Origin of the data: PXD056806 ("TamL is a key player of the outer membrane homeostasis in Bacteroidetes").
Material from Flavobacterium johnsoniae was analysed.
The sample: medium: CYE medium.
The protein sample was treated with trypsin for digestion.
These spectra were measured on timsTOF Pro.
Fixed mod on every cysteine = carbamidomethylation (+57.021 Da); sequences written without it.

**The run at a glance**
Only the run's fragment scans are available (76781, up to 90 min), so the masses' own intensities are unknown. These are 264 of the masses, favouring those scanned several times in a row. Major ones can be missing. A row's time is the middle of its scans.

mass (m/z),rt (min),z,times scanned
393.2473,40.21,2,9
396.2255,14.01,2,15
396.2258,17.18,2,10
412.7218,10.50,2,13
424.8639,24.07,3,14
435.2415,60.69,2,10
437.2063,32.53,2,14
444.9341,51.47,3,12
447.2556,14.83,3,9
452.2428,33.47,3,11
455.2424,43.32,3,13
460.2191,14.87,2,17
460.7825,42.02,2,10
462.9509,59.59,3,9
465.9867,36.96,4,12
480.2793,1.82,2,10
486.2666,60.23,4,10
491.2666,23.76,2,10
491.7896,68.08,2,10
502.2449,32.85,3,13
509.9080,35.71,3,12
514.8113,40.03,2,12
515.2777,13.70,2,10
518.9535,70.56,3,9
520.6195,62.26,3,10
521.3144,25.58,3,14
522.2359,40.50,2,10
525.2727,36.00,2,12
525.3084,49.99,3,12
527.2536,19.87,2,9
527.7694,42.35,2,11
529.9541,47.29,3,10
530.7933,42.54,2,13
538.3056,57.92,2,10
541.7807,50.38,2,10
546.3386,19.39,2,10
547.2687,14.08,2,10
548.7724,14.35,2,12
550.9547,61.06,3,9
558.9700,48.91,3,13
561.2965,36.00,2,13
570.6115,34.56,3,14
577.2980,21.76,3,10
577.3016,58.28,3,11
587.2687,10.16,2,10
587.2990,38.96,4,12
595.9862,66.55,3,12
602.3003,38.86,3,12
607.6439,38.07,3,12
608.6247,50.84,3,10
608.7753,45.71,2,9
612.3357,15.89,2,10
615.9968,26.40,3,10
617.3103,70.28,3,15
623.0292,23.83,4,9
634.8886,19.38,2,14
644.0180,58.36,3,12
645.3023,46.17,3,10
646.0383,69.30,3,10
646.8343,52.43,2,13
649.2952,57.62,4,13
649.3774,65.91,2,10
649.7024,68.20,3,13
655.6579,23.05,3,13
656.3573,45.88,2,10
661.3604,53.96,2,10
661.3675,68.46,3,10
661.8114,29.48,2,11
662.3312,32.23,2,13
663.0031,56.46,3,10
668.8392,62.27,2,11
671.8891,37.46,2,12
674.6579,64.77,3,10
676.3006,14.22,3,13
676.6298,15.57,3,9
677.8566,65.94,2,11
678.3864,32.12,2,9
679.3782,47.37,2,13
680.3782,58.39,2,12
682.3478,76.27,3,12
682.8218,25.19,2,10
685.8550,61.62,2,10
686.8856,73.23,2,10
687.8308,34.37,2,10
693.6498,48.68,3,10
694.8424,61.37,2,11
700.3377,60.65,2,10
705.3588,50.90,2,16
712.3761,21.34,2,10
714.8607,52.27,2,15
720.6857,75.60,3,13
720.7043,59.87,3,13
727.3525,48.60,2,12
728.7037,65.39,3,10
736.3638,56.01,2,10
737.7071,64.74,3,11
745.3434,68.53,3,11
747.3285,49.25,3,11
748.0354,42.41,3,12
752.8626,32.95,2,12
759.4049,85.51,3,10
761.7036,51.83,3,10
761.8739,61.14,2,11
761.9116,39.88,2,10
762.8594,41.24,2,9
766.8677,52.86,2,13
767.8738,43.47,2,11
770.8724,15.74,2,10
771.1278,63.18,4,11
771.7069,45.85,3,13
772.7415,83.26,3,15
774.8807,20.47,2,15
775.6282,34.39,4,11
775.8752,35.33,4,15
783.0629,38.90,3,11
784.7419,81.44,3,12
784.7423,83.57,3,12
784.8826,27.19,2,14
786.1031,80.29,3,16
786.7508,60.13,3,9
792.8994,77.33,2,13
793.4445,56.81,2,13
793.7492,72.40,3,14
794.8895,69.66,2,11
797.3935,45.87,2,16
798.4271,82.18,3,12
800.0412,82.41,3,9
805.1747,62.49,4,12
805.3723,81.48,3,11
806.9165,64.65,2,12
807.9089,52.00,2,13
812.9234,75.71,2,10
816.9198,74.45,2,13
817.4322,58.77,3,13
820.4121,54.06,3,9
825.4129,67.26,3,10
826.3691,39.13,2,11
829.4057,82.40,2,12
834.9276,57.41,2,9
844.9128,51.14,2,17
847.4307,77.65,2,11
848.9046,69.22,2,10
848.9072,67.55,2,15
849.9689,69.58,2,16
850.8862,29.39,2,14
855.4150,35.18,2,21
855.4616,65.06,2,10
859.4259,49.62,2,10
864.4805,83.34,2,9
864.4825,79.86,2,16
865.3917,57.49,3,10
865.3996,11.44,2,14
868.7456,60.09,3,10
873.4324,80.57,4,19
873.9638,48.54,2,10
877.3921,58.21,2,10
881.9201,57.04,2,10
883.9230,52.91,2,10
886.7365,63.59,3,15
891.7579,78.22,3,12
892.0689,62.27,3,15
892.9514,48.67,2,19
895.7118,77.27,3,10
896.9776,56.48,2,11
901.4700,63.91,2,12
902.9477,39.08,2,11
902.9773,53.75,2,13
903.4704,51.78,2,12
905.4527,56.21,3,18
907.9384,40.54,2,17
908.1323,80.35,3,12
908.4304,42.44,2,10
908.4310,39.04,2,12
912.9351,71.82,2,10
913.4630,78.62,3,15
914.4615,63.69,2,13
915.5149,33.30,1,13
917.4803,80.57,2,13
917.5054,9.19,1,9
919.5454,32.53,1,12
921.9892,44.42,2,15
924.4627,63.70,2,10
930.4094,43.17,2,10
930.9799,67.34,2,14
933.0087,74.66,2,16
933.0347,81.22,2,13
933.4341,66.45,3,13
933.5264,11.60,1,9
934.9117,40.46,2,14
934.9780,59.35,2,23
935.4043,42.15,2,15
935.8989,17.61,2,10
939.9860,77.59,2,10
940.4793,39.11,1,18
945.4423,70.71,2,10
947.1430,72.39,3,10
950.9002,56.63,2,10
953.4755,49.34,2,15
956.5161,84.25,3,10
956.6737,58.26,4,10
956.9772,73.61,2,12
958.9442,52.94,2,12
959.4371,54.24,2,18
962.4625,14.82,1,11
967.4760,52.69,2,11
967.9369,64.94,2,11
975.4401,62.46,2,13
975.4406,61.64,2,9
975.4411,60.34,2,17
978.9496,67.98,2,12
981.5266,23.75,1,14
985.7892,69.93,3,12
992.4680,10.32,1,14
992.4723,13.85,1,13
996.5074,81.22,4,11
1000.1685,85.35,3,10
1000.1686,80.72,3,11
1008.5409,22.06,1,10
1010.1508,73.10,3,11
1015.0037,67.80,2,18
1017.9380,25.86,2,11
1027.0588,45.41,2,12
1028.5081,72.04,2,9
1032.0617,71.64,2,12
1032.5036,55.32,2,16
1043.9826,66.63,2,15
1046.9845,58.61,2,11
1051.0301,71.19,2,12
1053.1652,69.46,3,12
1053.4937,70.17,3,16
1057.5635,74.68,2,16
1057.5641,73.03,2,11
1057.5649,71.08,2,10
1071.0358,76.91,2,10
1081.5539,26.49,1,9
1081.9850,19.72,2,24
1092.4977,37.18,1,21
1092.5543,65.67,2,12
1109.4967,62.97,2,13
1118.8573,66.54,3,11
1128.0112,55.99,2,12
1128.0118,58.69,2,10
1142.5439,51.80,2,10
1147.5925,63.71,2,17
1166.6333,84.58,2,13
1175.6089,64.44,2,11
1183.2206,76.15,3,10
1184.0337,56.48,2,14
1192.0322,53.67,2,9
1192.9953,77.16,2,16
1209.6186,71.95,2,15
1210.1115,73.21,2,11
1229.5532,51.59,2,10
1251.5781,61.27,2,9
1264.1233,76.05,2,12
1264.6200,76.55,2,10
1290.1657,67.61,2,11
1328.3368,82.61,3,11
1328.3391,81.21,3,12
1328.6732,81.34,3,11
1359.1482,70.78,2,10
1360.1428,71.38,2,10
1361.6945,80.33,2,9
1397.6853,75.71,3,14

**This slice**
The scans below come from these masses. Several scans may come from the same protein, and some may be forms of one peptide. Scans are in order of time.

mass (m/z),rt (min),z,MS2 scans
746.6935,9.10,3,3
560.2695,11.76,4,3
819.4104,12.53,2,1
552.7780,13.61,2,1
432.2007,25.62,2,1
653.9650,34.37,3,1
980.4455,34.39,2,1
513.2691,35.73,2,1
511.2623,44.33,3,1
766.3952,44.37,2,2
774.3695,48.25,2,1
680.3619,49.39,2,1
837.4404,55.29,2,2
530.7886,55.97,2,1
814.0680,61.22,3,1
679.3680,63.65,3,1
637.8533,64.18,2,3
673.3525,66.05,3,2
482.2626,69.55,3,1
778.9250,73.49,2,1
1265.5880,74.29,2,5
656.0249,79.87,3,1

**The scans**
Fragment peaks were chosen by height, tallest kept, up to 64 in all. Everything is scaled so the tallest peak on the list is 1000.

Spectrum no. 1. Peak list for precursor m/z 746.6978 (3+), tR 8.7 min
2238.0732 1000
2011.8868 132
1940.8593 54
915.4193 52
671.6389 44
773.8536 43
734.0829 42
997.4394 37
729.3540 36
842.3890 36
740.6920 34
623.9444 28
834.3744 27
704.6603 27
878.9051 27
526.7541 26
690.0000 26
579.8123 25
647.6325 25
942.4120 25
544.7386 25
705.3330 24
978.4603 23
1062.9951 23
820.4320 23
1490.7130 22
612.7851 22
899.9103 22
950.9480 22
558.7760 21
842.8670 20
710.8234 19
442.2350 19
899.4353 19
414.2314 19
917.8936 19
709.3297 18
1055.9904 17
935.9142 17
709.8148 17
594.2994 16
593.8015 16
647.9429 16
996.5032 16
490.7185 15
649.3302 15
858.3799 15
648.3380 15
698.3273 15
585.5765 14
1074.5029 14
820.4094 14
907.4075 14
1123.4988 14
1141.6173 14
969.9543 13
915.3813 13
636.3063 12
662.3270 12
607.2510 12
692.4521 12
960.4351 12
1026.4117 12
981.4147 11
Candidate sequences:
1) ILAADAHGAHGTAHGESAEASHK [very high]
Protein: Quinol:cytochrome c oxidoreductase quinone-binding subunit 2 (SAMN05444388_101276, A0A1M6RC66)
Peak labels:
y4: 442.2350
y7: 729.3540
y8: 858.3799
y9: 915.4193
y11: 1123.4988
y12++: 612.7851
y14++: 709.8148
y16++: 773.8536
y17++: 842.3890
y20: 1940.8593
y21: 2011.8868
y22++: 1062.9951
b9: 820.4320
b13++: 593.8015
b14++: 662.3270
y21-H2O++: 997.4394
b11-H2O: 996.5032
parent-H2O+++: 740.6920
parent: 2238.0732
b13++ isotope: 594.2994

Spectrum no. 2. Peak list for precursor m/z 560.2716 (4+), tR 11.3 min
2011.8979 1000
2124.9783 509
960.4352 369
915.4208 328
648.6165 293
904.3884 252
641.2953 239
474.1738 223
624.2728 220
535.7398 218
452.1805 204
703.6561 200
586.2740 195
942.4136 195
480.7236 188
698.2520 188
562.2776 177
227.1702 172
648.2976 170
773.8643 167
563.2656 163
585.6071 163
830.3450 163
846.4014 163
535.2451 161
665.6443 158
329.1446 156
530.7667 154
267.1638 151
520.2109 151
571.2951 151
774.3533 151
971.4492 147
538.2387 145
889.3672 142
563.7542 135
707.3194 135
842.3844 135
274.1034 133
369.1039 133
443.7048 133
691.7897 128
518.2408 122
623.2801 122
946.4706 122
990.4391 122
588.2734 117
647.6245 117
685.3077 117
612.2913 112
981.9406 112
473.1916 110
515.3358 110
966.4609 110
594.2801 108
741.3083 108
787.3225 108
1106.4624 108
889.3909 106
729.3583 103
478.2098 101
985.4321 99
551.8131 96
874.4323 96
The same neutral mass as scan 1, in a different charge state, but 3 min later. Recurring here: scan 1's y7, y9, y16++, y17++ and y21.
Candidate sequences:
1) ILAADAHGAHGTAHGESAEASHK [high]
Protein: Quinol:cytochrome c oxidoreductase quinone-binding subunit 2 (SAMN05444388_101276, A0A1M6RC66)
Peak labels:
y7: 729.3583
y9: 915.4208
y13++: 641.2953
y16++: 773.8643
y17++: 842.3844
y18+++: 585.6071
y20+++: 647.6245
y21: 2011.8979
y22: 2124.9783
internal-GES: 274.1034
internal-AADA: 329.1446

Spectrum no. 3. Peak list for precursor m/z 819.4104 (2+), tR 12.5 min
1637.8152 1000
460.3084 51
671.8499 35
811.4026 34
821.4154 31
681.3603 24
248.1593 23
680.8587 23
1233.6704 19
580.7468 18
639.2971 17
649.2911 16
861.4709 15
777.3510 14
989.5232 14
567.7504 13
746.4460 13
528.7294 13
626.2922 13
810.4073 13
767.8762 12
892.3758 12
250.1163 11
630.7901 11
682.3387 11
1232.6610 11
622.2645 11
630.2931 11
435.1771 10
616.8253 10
Candidate sequences:
1) NYQKDQDGQTVITK [very high]
Protein: BatB-like protein (Fjoh_0720, A5FM12)
Peak labels:
y2: 248.1593
y4: 460.3084
y7: 746.4460
y8: 861.4709
y9: 989.5232
y11: 1232.6610
y11++: 616.8253
y12++: 680.8587
b5: 649.2911
b6: 777.3510
b7: 892.3758
b11++: 639.2971
y12-H2O++: 671.8499
b10-H2O++: 580.7468
b11-H2O++: 630.2931
b11-NH3++: 630.7901
a2: 250.1163
parent-H2O++: 810.4073
parent: 1637.8152
y12++ isotope: 681.3603

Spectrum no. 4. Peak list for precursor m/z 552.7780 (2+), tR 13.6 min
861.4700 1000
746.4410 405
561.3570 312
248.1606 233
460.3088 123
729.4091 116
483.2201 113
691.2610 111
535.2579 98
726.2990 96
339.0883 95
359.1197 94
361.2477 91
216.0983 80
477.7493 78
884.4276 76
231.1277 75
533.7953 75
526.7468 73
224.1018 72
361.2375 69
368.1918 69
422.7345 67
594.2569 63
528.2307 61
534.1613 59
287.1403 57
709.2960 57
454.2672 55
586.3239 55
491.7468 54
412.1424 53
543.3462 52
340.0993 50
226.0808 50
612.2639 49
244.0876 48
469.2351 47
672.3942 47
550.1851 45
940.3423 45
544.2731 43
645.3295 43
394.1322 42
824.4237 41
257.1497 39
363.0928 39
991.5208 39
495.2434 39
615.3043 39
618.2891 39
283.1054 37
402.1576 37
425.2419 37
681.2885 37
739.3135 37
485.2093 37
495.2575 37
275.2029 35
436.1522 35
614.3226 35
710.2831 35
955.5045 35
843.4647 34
Relative to scan 3, the neutral mass is about 533.26 Da lighter. Shared peaks include scan 3's y2, y4, y7 and y8. Moved by the same mass: that scan's b7 to 359.1197 (b3 here).
Candidate sequences:
1) DQDGQTVITK [very high]
Protein: BatB-like protein (Fjoh_0720, A5FM12)
Peak labels:
y2: 248.1606
y3: 361.2477
y4: 460.3088
y5: 561.3570
y7: 746.4410
y8: 861.4700
y9++: 495.2575
b3: 359.1197
y5-H2O: 543.3462
y6-NH3: 672.3942
y7-NH3: 729.4091
y8-H2O: 843.4647
b2-H2O: 226.0808
b7-H2O: 726.2990
a2: 216.0983
parent-NH3++: 544.2731

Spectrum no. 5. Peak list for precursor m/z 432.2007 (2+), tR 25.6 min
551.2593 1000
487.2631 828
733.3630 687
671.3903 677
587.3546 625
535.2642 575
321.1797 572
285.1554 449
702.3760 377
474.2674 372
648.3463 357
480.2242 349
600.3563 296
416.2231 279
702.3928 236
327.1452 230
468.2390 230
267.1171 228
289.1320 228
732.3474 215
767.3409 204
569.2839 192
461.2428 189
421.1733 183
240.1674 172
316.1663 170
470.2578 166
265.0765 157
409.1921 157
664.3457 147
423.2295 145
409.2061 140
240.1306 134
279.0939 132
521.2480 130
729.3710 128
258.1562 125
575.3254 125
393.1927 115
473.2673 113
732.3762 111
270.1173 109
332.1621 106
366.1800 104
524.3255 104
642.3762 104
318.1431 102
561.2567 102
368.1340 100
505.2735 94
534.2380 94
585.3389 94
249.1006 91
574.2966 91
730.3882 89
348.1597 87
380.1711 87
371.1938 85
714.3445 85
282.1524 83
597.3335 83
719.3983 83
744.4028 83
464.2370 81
Candidate sequences:
1) MYTFSSK [high]
Protein: Quinol:cytochrome c oxidoreductase quinone-binding subunit 2 (SAMN05444388_101276, A0A1M6RC66)
Peak labels:
y3: 321.1797
y4: 468.2390
y5: 569.2839
y6: 732.3474
y6-H2O: 714.3445
a2: 267.1171

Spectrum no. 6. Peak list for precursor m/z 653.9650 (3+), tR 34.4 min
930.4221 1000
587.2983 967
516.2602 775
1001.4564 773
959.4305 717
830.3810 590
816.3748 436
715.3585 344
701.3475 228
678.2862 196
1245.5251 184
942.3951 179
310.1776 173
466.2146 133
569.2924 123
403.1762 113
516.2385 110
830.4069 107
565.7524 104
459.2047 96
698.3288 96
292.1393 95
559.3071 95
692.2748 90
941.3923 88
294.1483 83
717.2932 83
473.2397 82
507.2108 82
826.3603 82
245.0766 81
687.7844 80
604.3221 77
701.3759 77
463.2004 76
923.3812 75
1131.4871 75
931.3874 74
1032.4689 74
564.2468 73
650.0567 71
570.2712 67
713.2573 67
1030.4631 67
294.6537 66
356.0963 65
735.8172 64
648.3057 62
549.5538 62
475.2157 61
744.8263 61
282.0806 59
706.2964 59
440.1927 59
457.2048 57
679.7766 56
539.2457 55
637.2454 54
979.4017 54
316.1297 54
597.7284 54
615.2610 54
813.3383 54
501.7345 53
Candidate sequences:
1) KNCLAQDEANDDLYYK [very high]
Protein: Quinol:cytochrome c oxidoreductase quinone-binding subunit 2 (SAMN05444388_101276, A0A1M6RC66)
Peak labels:
y2: 310.1776
y3: 473.2397
y5: 701.3475
y6: 816.3748
y7: 930.4221
y8: 1001.4564
y9++: 565.7524
y10: 1245.5251
b3: 403.1762
b4: 516.2602
b5: 587.2983
b5++: 294.1483
b6: 715.3585
b7: 830.3810
b8: 959.4305
b9: 1030.4631
b12++: 687.7844
y7-NH3++: 457.2048
y11-H2O++: 678.2862
b5-H2O: 569.2924
b5-NH3: 570.2712
b6-NH3: 698.3288
b8-NH3: 942.3951
b10-NH3++: 564.2468
b13-NH3++: 735.8172
internal-DE: 245.0766
internal-NCLA: 459.2047
internal-DDLY: 507.2108

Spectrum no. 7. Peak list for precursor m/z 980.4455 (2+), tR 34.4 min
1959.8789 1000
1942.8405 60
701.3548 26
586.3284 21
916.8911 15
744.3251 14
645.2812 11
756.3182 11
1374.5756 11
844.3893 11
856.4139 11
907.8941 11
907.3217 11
Candidate sequences:
1) KNCLAQDEANDDLYYK [low]
Protein: Quinol:cytochrome c oxidoreductase quinone-binding subunit 2 (SAMN05444388_101276, A0A1M6RC66), if the peptide is right
Peak labels:
y4: 586.3284
y5: 701.3548
b12: 1374.5756
b13++: 744.3251
y15-NH3++: 907.8941
parent: 1959.8789

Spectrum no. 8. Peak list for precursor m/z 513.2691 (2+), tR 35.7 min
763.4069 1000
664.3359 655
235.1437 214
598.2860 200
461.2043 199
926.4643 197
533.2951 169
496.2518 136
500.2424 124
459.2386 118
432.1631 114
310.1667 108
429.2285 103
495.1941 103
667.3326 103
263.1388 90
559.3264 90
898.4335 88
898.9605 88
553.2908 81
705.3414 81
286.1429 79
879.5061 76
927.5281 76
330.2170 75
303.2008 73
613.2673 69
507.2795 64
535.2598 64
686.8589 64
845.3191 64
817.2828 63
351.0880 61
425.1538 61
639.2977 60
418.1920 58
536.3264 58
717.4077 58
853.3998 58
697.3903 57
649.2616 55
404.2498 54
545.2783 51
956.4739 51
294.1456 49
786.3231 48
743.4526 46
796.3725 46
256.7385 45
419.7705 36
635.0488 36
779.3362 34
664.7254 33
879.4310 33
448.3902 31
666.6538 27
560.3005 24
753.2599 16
Candidate sequences:
1) VYVMETVGK [very high]
Protein: BatE-like protein (Fjoh_0723, A5FM15)
Peak labels:
y3: 303.2008
y4: 404.2498
y5: 533.2951
y6: 664.3359
y7: 763.4069
y8: 926.4643
b2: 263.1388
b8: 879.4310
a2: 235.1437
internal-VMET: 461.2043

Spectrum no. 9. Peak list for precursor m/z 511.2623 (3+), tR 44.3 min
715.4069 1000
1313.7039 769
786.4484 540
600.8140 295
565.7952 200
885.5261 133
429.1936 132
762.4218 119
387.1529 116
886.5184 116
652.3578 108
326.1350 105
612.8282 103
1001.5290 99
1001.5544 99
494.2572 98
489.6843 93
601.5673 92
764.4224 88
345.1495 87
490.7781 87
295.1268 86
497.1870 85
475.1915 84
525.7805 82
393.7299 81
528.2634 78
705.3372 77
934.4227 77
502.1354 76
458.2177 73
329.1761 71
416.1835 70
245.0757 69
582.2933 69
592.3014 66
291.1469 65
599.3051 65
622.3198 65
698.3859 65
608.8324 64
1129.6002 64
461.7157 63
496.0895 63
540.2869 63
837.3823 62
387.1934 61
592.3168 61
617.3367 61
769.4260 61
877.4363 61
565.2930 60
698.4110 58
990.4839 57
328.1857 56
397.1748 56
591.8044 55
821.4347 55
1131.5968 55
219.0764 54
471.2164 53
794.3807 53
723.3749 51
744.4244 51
Candidate sequences:
1) SMLAEDVAPSRLDK [high]
Protein: BatB-like protein (Fjoh_0720, A5FM12)
Peak labels:
y6: 715.4069
y7: 786.4484
y7++: 393.7299
y8: 885.5261
y10: 1129.6002
y10++: 565.2930
y11++: 600.8140
y12: 1313.7039
b2: 219.0764
y6-NH3: 698.3859
y7-NH3: 769.4260
y11-H2O++: 591.8044
y11-NH3++: 592.3014
internal-ED: 245.0757

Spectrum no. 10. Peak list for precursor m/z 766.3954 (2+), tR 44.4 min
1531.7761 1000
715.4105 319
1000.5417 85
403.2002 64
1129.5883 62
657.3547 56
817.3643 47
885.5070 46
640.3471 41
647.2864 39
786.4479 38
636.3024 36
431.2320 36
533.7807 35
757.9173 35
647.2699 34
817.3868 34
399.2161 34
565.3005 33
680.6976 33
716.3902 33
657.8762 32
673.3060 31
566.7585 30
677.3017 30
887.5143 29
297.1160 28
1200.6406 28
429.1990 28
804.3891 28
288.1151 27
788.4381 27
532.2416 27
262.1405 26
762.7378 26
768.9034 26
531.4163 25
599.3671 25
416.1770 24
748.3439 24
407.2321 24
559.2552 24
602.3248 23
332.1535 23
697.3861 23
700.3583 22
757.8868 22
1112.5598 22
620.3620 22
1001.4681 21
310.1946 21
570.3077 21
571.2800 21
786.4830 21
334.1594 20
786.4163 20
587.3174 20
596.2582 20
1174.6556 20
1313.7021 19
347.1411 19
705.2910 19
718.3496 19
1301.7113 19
Same neutral mass as scan 9, at another charge and at about the same time. Shared peaks include scan 9's y6, y7, y8, y10, y10++ and y12.
Candidate sequences:
1) SMLAEDVAPSRLDK [very high]
Protein: BatB-like protein (Fjoh_0720, A5FM12)
Peak labels:
y2: 262.1405
y6: 715.4105
y7: 786.4479
y8: 885.5070
y9: 1000.5417
y10: 1129.5883
y10++: 565.3005
y11: 1200.6406
y12: 1313.7021
y12++: 657.3547
b4: 403.2002
b5: 532.2416
b6: 647.2699
b8: 817.3868
b10: 1001.4681
y6-H2O: 697.3861
y10-NH3: 1112.5598
parent-NH3++: 757.8868
parent: 1531.7761
internal-LAED: 429.1990

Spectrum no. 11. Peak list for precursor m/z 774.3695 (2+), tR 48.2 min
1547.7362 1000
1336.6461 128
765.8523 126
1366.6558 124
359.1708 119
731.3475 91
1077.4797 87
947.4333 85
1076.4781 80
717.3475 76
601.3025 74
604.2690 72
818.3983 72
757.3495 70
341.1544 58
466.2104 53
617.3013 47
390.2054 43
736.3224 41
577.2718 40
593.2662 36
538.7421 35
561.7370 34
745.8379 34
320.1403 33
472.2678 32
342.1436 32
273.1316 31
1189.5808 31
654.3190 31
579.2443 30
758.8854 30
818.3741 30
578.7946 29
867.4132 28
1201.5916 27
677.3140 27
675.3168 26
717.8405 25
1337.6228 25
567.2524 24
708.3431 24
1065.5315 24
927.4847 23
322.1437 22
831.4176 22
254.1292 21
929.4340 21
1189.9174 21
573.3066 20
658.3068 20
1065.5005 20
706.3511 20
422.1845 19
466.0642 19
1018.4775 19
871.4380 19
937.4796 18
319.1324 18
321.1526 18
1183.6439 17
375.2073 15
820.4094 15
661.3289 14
Candidate sequences:
1) NPFIEESKHFHY [very high]
Protein: Quinol:cytochrome c oxidoreductase quinone-binding subunit 2 (SAMN05444388_101276, A0A1M6RC66)
Peak labels:
y3: 466.2104
y6: 818.3983
y7: 947.4333
y8: 1076.4781
y8++: 538.7421
y9: 1189.5808
y10: 1336.6461
y11++: 717.3475
b3: 359.1708
b5: 601.3025
b11: 1366.6558
y7-H2O: 929.4340
y11-H2O++: 708.3431
b3-H2O: 341.1544
b3-NH3: 342.1436
b9-NH3: 1065.5005
b11-NH3++: 675.3168
a5: 573.3066
parent-NH3++: 765.8523
parent: 1547.7362
internal-FIE: 390.2054
y8 isotope: 1077.4797

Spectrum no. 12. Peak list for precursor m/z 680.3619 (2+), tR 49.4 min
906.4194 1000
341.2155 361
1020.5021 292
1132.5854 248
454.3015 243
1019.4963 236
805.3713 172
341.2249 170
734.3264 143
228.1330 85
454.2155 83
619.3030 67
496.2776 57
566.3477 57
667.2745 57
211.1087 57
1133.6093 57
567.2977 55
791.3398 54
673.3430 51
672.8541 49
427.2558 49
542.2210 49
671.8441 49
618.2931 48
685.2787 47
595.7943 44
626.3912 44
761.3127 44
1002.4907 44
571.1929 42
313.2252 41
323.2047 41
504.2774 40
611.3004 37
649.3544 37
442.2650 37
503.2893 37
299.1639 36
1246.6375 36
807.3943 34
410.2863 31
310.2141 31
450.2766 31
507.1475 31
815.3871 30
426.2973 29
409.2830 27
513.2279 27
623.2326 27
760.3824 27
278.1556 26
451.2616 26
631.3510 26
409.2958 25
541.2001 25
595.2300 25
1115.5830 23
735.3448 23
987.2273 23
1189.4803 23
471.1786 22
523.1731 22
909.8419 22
Candidate sequences:
1) LNLITADDNSVGK [very high]
Protein: Uncharacterized protein (Fjoh_1153, A5FKT6)
Peak labels:
y5: 504.2774
y6: 619.3030
y7: 734.3264
y8: 805.3713
y9: 906.4194
y10: 1019.4963
y11: 1132.5854
y12: 1246.6375
b2: 228.1330
b3: 341.2155
b4: 454.3015
b6: 626.3912
y10-NH3: 1002.4907
b2-NH3: 211.1087
b3-H2O: 323.2047
a3: 313.2252
parent-NH3++: 671.8441
internal-NLIT: 442.2650
y10 isotope: 1020.5021

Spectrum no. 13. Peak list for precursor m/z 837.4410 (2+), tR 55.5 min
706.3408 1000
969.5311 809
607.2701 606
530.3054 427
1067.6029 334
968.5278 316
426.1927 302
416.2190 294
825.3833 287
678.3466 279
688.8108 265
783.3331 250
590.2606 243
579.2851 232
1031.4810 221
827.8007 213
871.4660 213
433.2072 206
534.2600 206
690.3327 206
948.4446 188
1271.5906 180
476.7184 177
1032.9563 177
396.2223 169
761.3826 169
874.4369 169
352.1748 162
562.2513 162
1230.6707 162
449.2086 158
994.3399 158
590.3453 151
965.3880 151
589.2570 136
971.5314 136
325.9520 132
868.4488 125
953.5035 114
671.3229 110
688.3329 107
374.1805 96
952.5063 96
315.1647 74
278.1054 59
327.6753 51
Candidate sequences:
1) SAGVEYVPGNGINAGLR [high]
Protein: Outer membrane protein beta-barrel domain-containing protein (SAMN05444388_11227, A0A1M5TSU0)
Peak labels:
y5: 530.3054
y9: 871.4660
y10: 968.5278
y11: 1067.6029
y12: 1230.6707
b4: 315.1647
b6: 607.2701
b7: 706.3408
b11: 1031.4810
b5-H2O: 426.1927
b6-H2O: 589.2570
b7-H2O: 688.3329
a7: 678.3466

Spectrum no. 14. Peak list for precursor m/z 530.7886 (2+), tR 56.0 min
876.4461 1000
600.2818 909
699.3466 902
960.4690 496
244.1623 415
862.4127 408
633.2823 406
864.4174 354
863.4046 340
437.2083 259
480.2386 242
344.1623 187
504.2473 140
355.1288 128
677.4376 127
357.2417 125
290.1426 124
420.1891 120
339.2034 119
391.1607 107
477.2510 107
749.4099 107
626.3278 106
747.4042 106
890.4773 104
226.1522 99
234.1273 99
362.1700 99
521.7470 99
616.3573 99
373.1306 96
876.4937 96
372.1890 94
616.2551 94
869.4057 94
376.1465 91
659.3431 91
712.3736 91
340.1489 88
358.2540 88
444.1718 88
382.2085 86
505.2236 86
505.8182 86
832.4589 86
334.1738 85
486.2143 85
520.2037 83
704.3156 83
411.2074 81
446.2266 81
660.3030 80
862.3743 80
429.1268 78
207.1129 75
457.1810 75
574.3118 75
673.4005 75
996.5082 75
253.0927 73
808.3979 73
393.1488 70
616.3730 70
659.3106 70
Candidate sequences:
1) ALEDQFLPK [high]
Protein: Dehydrogenase, E1 component (Fjoh_2840, A5FG15)
Peak labels:
y2: 244.1623
y6: 747.4042
y7: 876.4461
b6: 704.3156
Looks chimeric with: TPYVYFDR [z=2] - b3 362.1700, y4 600.2818, y5 699.3466, y6 862.4127

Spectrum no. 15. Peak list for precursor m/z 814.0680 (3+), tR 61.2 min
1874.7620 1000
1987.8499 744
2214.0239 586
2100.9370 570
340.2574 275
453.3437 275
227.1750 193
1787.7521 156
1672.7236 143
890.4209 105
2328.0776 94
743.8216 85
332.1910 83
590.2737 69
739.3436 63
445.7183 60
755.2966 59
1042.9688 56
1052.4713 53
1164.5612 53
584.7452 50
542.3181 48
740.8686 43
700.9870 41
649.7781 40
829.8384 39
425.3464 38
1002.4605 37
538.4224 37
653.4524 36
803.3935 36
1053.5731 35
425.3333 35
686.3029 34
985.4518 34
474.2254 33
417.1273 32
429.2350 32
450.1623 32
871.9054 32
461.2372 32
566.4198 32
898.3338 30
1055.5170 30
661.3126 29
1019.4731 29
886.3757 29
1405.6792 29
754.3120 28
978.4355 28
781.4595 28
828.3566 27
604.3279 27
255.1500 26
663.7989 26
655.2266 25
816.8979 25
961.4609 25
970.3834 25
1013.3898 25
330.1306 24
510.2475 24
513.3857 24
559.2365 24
Candidate sequences:
1) LLILISDGEDHSEGASAAAEEANK [very high]
Protein: BatB-like protein (Fjoh_0720, A5FM12)
Peak labels:
y3: 332.1910
y4: 461.2372
y5: 590.2737
y6: 661.3126
y8: 803.3935
y9: 890.4209
y9++: 445.7183
y10: 961.4609
y14++: 686.3029
y15++: 743.8216
y17: 1672.7236
y18: 1787.7521
y19: 1874.7620
y20: 1987.8499
y21: 2100.9370
y22: 2214.0239
b2: 227.1750
b3: 340.2574
b4: 453.3437
b5: 566.4198
b6: 653.4524
y17-NH3++: 828.3566
a4: 425.3464
internal-AEE: 330.1306
internal-DGED: 417.1273
internal-LISD: 429.2350

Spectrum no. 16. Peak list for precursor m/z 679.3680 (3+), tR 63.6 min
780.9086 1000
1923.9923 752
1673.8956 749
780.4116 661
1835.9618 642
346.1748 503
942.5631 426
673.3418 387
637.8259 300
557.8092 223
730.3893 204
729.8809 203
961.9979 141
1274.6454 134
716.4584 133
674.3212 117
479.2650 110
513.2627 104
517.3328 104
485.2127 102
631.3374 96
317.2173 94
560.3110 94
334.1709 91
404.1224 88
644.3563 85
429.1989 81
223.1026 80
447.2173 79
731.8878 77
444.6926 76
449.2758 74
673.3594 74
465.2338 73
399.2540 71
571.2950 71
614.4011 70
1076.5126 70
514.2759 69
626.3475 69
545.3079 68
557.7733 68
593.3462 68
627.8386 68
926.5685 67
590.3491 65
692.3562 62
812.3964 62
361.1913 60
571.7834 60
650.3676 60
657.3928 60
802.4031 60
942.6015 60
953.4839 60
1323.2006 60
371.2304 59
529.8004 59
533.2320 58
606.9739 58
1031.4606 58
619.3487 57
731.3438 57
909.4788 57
Candidate sequences:
1) LSYLTIACGDPEKASIVAK [very high]
Protein: Glycerol-3-phosphate dehydrogenase (Fjoh_0762, A5FLX1)
Peak labels:
y3: 317.2173
y5: 517.3328
y7: 716.4584
y9: 942.5631
y11++: 557.8092
y12: 1274.6454
y12++: 637.8259
y13++: 673.3418
y14++: 729.8809
y15++: 780.4116
y17: 1835.9618
y18++: 961.9979
y17-H2O++: 909.4788
y18-NH3++: 953.4839
b3-H2O: 346.1748
b5-H2O: 560.3110
b10-H2O: 1076.5126
parent-H2O+++: 673.3594
internal-ASIV: 371.2304
internal-ACGD: 404.1224
internal-SYLT: 465.2338
internal-PEKASI: 626.3475
y14++ isotope: 730.3893
y15++ isotope: 780.9086

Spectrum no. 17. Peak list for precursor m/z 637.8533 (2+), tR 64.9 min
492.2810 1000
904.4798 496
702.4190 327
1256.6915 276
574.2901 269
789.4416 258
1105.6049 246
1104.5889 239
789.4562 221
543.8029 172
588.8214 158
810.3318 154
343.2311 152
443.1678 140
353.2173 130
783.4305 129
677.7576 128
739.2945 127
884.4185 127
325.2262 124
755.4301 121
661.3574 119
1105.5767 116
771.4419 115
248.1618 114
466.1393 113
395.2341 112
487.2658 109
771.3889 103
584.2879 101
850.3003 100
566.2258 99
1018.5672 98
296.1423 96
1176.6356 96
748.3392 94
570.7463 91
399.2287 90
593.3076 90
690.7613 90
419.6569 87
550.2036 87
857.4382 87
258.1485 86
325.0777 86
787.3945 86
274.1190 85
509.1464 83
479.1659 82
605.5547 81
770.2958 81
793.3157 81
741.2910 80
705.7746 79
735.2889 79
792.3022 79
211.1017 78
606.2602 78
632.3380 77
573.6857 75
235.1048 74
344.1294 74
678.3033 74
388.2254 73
Candidate sequences:
1) VASLDSPIPFTK [very high]
Protein: Dehydrogenase, E1 component (Fjoh_2840, A5FG15)
Peak labels:
y2: 248.1618
y3: 395.2341
y4: 492.2810
y6: 702.4190
y7: 789.4562
y8: 904.4798
y10: 1104.5889
b3: 258.1485
b8: 783.4305
y7-H2O: 771.4419
y10-H2O++: 543.8029
b4-H2O: 353.2173
a8: 755.4301

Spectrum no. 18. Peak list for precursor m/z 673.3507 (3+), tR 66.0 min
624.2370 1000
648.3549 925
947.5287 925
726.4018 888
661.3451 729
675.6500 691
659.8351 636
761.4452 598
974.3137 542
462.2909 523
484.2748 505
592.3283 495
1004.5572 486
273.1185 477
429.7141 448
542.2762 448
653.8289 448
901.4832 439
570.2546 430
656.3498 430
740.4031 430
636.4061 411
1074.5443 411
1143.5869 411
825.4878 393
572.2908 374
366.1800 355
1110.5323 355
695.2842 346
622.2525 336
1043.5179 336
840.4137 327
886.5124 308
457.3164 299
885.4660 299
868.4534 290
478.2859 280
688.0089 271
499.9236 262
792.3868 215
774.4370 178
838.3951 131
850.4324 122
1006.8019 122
Candidate sequences:
1) KIELTDGQEGWIDATTIK [high]
Protein: BatE-like protein (Fjoh_0723, A5FM15)
Peak labels:
y4: 462.2909
y6: 648.3549
y7: 761.4452
y8: 947.5287
y12++: 659.8351
b8: 885.4660
b8-NH3: 868.4534

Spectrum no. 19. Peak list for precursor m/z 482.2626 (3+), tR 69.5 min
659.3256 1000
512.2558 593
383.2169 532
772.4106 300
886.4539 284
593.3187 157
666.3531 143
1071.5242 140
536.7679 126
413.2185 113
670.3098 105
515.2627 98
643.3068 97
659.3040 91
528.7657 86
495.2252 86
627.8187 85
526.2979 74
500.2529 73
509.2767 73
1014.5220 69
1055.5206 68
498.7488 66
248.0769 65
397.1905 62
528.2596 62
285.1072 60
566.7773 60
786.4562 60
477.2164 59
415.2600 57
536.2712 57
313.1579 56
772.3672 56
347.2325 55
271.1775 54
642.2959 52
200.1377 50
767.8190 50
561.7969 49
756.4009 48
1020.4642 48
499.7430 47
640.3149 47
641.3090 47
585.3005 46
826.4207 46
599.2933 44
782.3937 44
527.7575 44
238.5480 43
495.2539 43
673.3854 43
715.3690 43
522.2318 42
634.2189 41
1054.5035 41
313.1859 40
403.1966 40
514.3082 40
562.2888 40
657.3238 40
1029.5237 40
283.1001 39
Candidate sequences:
1) LFLGQNIFEAHR [very high]
Protein: UDP-N-acetylmuramyl pentapeptide phosphotransferase/UDP-N-acetylglucosamine-1-phosphate transferase (Fjoh_0336, A5FN51)
Peak labels:
y3: 383.2169
y4: 512.2558
y5: 659.3256
y6: 772.4106
y7: 886.4539
y8: 1014.5220
y9: 1071.5242
y9++: 536.2712
y11++: 666.3531
b7: 786.4562
y4-NH3: 495.2252
y5-H2O: 641.3090
y5-NH3: 642.2959
y8-H2O++: 498.7488
y9-NH3: 1054.5035
y9-NH3++: 527.7575

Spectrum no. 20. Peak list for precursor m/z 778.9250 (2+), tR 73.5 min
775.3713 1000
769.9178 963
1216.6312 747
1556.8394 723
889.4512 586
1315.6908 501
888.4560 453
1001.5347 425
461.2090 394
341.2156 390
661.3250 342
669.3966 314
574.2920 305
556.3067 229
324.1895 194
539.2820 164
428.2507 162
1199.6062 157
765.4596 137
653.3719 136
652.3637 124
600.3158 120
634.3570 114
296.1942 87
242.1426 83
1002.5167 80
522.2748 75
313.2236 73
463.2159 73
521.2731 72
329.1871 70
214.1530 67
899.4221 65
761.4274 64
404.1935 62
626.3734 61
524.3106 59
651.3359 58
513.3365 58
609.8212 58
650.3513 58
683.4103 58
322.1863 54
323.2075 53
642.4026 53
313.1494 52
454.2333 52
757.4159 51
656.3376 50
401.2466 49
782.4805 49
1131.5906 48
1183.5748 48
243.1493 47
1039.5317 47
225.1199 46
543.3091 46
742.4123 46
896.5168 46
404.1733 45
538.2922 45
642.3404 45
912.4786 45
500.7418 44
Candidate sequences:
1) QLVSQIINSLGNDR [very high]
Protein: BatB-like protein (Fjoh_0720, A5FM12)
Peak labels:
y3: 404.1935
y4: 461.2090
y5: 574.2920
y6: 661.3250
y7: 775.3713
y8: 888.4560
y9: 1001.5347
y11: 1216.6312
y12: 1315.6908
b3: 341.2156
b4: 428.2507
b5: 556.3067
b6: 669.3966
b7: 782.4805
b8: 896.5168
y11-NH3: 1199.6062
b2-NH3: 225.1199
b3-H2O: 323.2075
b3-NH3: 324.1895
b5-H2O: 538.2922
b5-NH3: 539.2820
b6-NH3: 652.3637
b7-NH3: 765.4596
a2: 214.1530
a3: 313.2236
parent-H2O++: 769.9178
parent: 1556.8394

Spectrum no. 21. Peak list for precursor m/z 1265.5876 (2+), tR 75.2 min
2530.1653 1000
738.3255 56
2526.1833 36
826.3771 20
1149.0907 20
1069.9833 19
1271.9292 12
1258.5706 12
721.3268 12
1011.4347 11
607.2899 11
Candidate sequences:
1) MFLQSMSPDMVSSQGTSLDEAIR [low]
Protein: BatB-like protein (Fjoh_0720, A5FM12), if the peptide is right
Peak labels:
y20++: 1069.9833
b5: 607.2899
b6: 738.3255
parent: 2530.1653

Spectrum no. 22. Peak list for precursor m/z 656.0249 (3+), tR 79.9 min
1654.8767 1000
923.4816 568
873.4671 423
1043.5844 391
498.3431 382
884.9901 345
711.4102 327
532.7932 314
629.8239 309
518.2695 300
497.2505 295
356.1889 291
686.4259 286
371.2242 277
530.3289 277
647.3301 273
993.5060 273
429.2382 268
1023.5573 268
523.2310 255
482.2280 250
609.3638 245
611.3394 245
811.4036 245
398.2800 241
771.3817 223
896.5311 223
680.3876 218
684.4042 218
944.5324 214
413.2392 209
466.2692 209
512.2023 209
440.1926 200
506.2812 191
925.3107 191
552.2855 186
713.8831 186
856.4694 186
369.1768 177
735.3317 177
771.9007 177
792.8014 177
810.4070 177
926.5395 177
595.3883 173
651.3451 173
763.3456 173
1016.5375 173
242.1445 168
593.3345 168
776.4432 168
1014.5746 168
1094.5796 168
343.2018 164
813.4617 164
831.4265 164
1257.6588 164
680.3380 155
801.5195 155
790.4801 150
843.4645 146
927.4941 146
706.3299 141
Candidate sequences:
1) TPIIDAVYAVLYEGKDAK [high]
Protein: Glycerol-3-phosphate dehydrogenase (Fjoh_0762, A5FLX1)
Peak labels:
y6: 647.3301
y7: 810.4070
y8: 923.4816
y13++: 713.8831
y14++: 771.3817
y15: 1654.8767
b6: 611.3394
b8: 873.4671
b10: 1043.5844
b6-H2O: 593.3345
internal-IIDA: 413.2392
internal-PIIDAV: 609.3638

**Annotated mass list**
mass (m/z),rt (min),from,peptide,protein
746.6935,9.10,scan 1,ILAADAHGAHGTAHGESAEASHK,Quinol:cytochrome c oxidoreductase quinone-binding subunit 2 (A0A1M6RC66)
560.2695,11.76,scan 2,ILAADAHGAHGTAHGESAEASHK,Quinol:cytochrome c oxidoreductase quinone-binding subunit 2 (A0A1M6RC66)
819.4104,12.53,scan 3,NYQKDQDGQTVITK,BatB-like protein (A5FM12)
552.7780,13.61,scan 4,DQDGQTVITK,BatB-like protein (A5FM12)
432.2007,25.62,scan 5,MYTFSSK,Quinol:cytochrome c oxidoreductase quinone-binding subunit 2 (A0A1M6RC66)
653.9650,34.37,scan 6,KNCLAQDEANDDLYYK,Quinol:cytochrome c oxidoreductase quinone-binding subunit 2 (A0A1M6RC66)
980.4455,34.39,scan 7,KNCLAQDEANDDLYYK (uncertain),"Quinol:cytochrome c oxidoreductase quinone-binding subunit 2 (A0A1M6RC66), if the peptide is right"
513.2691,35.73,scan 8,VYVMETVGK,BatE-like protein (A5FM15)
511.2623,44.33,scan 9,SMLAEDVAPSRLDK,BatB-like protein (A5FM12)
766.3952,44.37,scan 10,SMLAEDVAPSRLDK,BatB-like protein (A5FM12)
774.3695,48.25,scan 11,NPFIEESKHFHY,Quinol:cytochrome c oxidoreductase quinone-binding subunit 2 (A0A1M6RC66)
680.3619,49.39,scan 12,LNLITADDNSVGK,Uncharacterized protein (A5FKT6)
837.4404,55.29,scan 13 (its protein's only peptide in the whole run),SAGVEYVPGNGINAGLR,Outer membrane protein beta-barrel domain-containing protein (A0A1M5TSU0) (rests on one peptide)
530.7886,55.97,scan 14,ALEDQFLPK,"Dehydrogenase, E1 component (A5FG15)"
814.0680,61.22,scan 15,LLILISDGEDHSEGASAAAEEANK,BatB-like protein (A5FM12)
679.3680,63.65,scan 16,LSYLTIACGDPEKASIVAK,Glycerol-3-phosphate dehydrogenase (A5FLX1)
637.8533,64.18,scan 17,VASLDSPIPFTK,"Dehydrogenase, E1 component (A5FG15)"
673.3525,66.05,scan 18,KIELTDGQEGWIDATTIK,BatE-like protein (A5FM15)
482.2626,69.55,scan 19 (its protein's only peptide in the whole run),LFLGQNIFEAHR,UDP-N-acetylmuramyl pentapeptide phosphotransferase/UDP-N-acetylglucosamine-1-phosphate transferase (A5FN51) (rests on one peptide)
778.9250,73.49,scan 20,QLVSQIINSLGNDR,BatB-like protein (A5FM12)
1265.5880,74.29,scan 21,MFLQSMSPDMVSSQGTSLDEAIR (uncertain),"BatB-like protein (A5FM12), if the peptide is right"
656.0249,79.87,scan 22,TPIIDAVYAVLYEGKDAK,Glycerol-3-phosphate dehydrogenase (A5FLX1)

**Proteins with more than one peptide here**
- Scans 1, 2, 5, 6 and 11: 4 peptides of Quinol:cytochrome c oxidoreductase quinone-binding subunit 2 (SAMN05444388_101276, A0A1M6RC66). These scans cover residues 1-7, 40-62, 226-241 and 453-464 of its 464 residues. Scan 7 may belong here too.
- Scans 3, 4, 9, 10, 15 and 20: 5 peptides of BatB-like protein (Fjoh_0720, A5FM12). These scans cover residues 100-113, 116-129, 191-214 and 242-255 of its 344 residues. Scan 21 may belong here too.
- Scans 8 and 18: 2 peptides of BatE-like protein (Fjoh_0723, A5FM15). These scans cover residues 217-225 and 228-245 of its 248 residues.
- Scans 14 and 17: 2 peptides of Dehydrogenase, E1 component (Fjoh_2840, A5FG15). These scans cover residues 625-645 of its 658 residues.
- Scans 16 and 22: 2 peptides of Glycerol-3-phosphate dehydrogenase (Fjoh_0762, A5FLX1). These scans cover residues 151-169 and 303-320 of its 331 residues.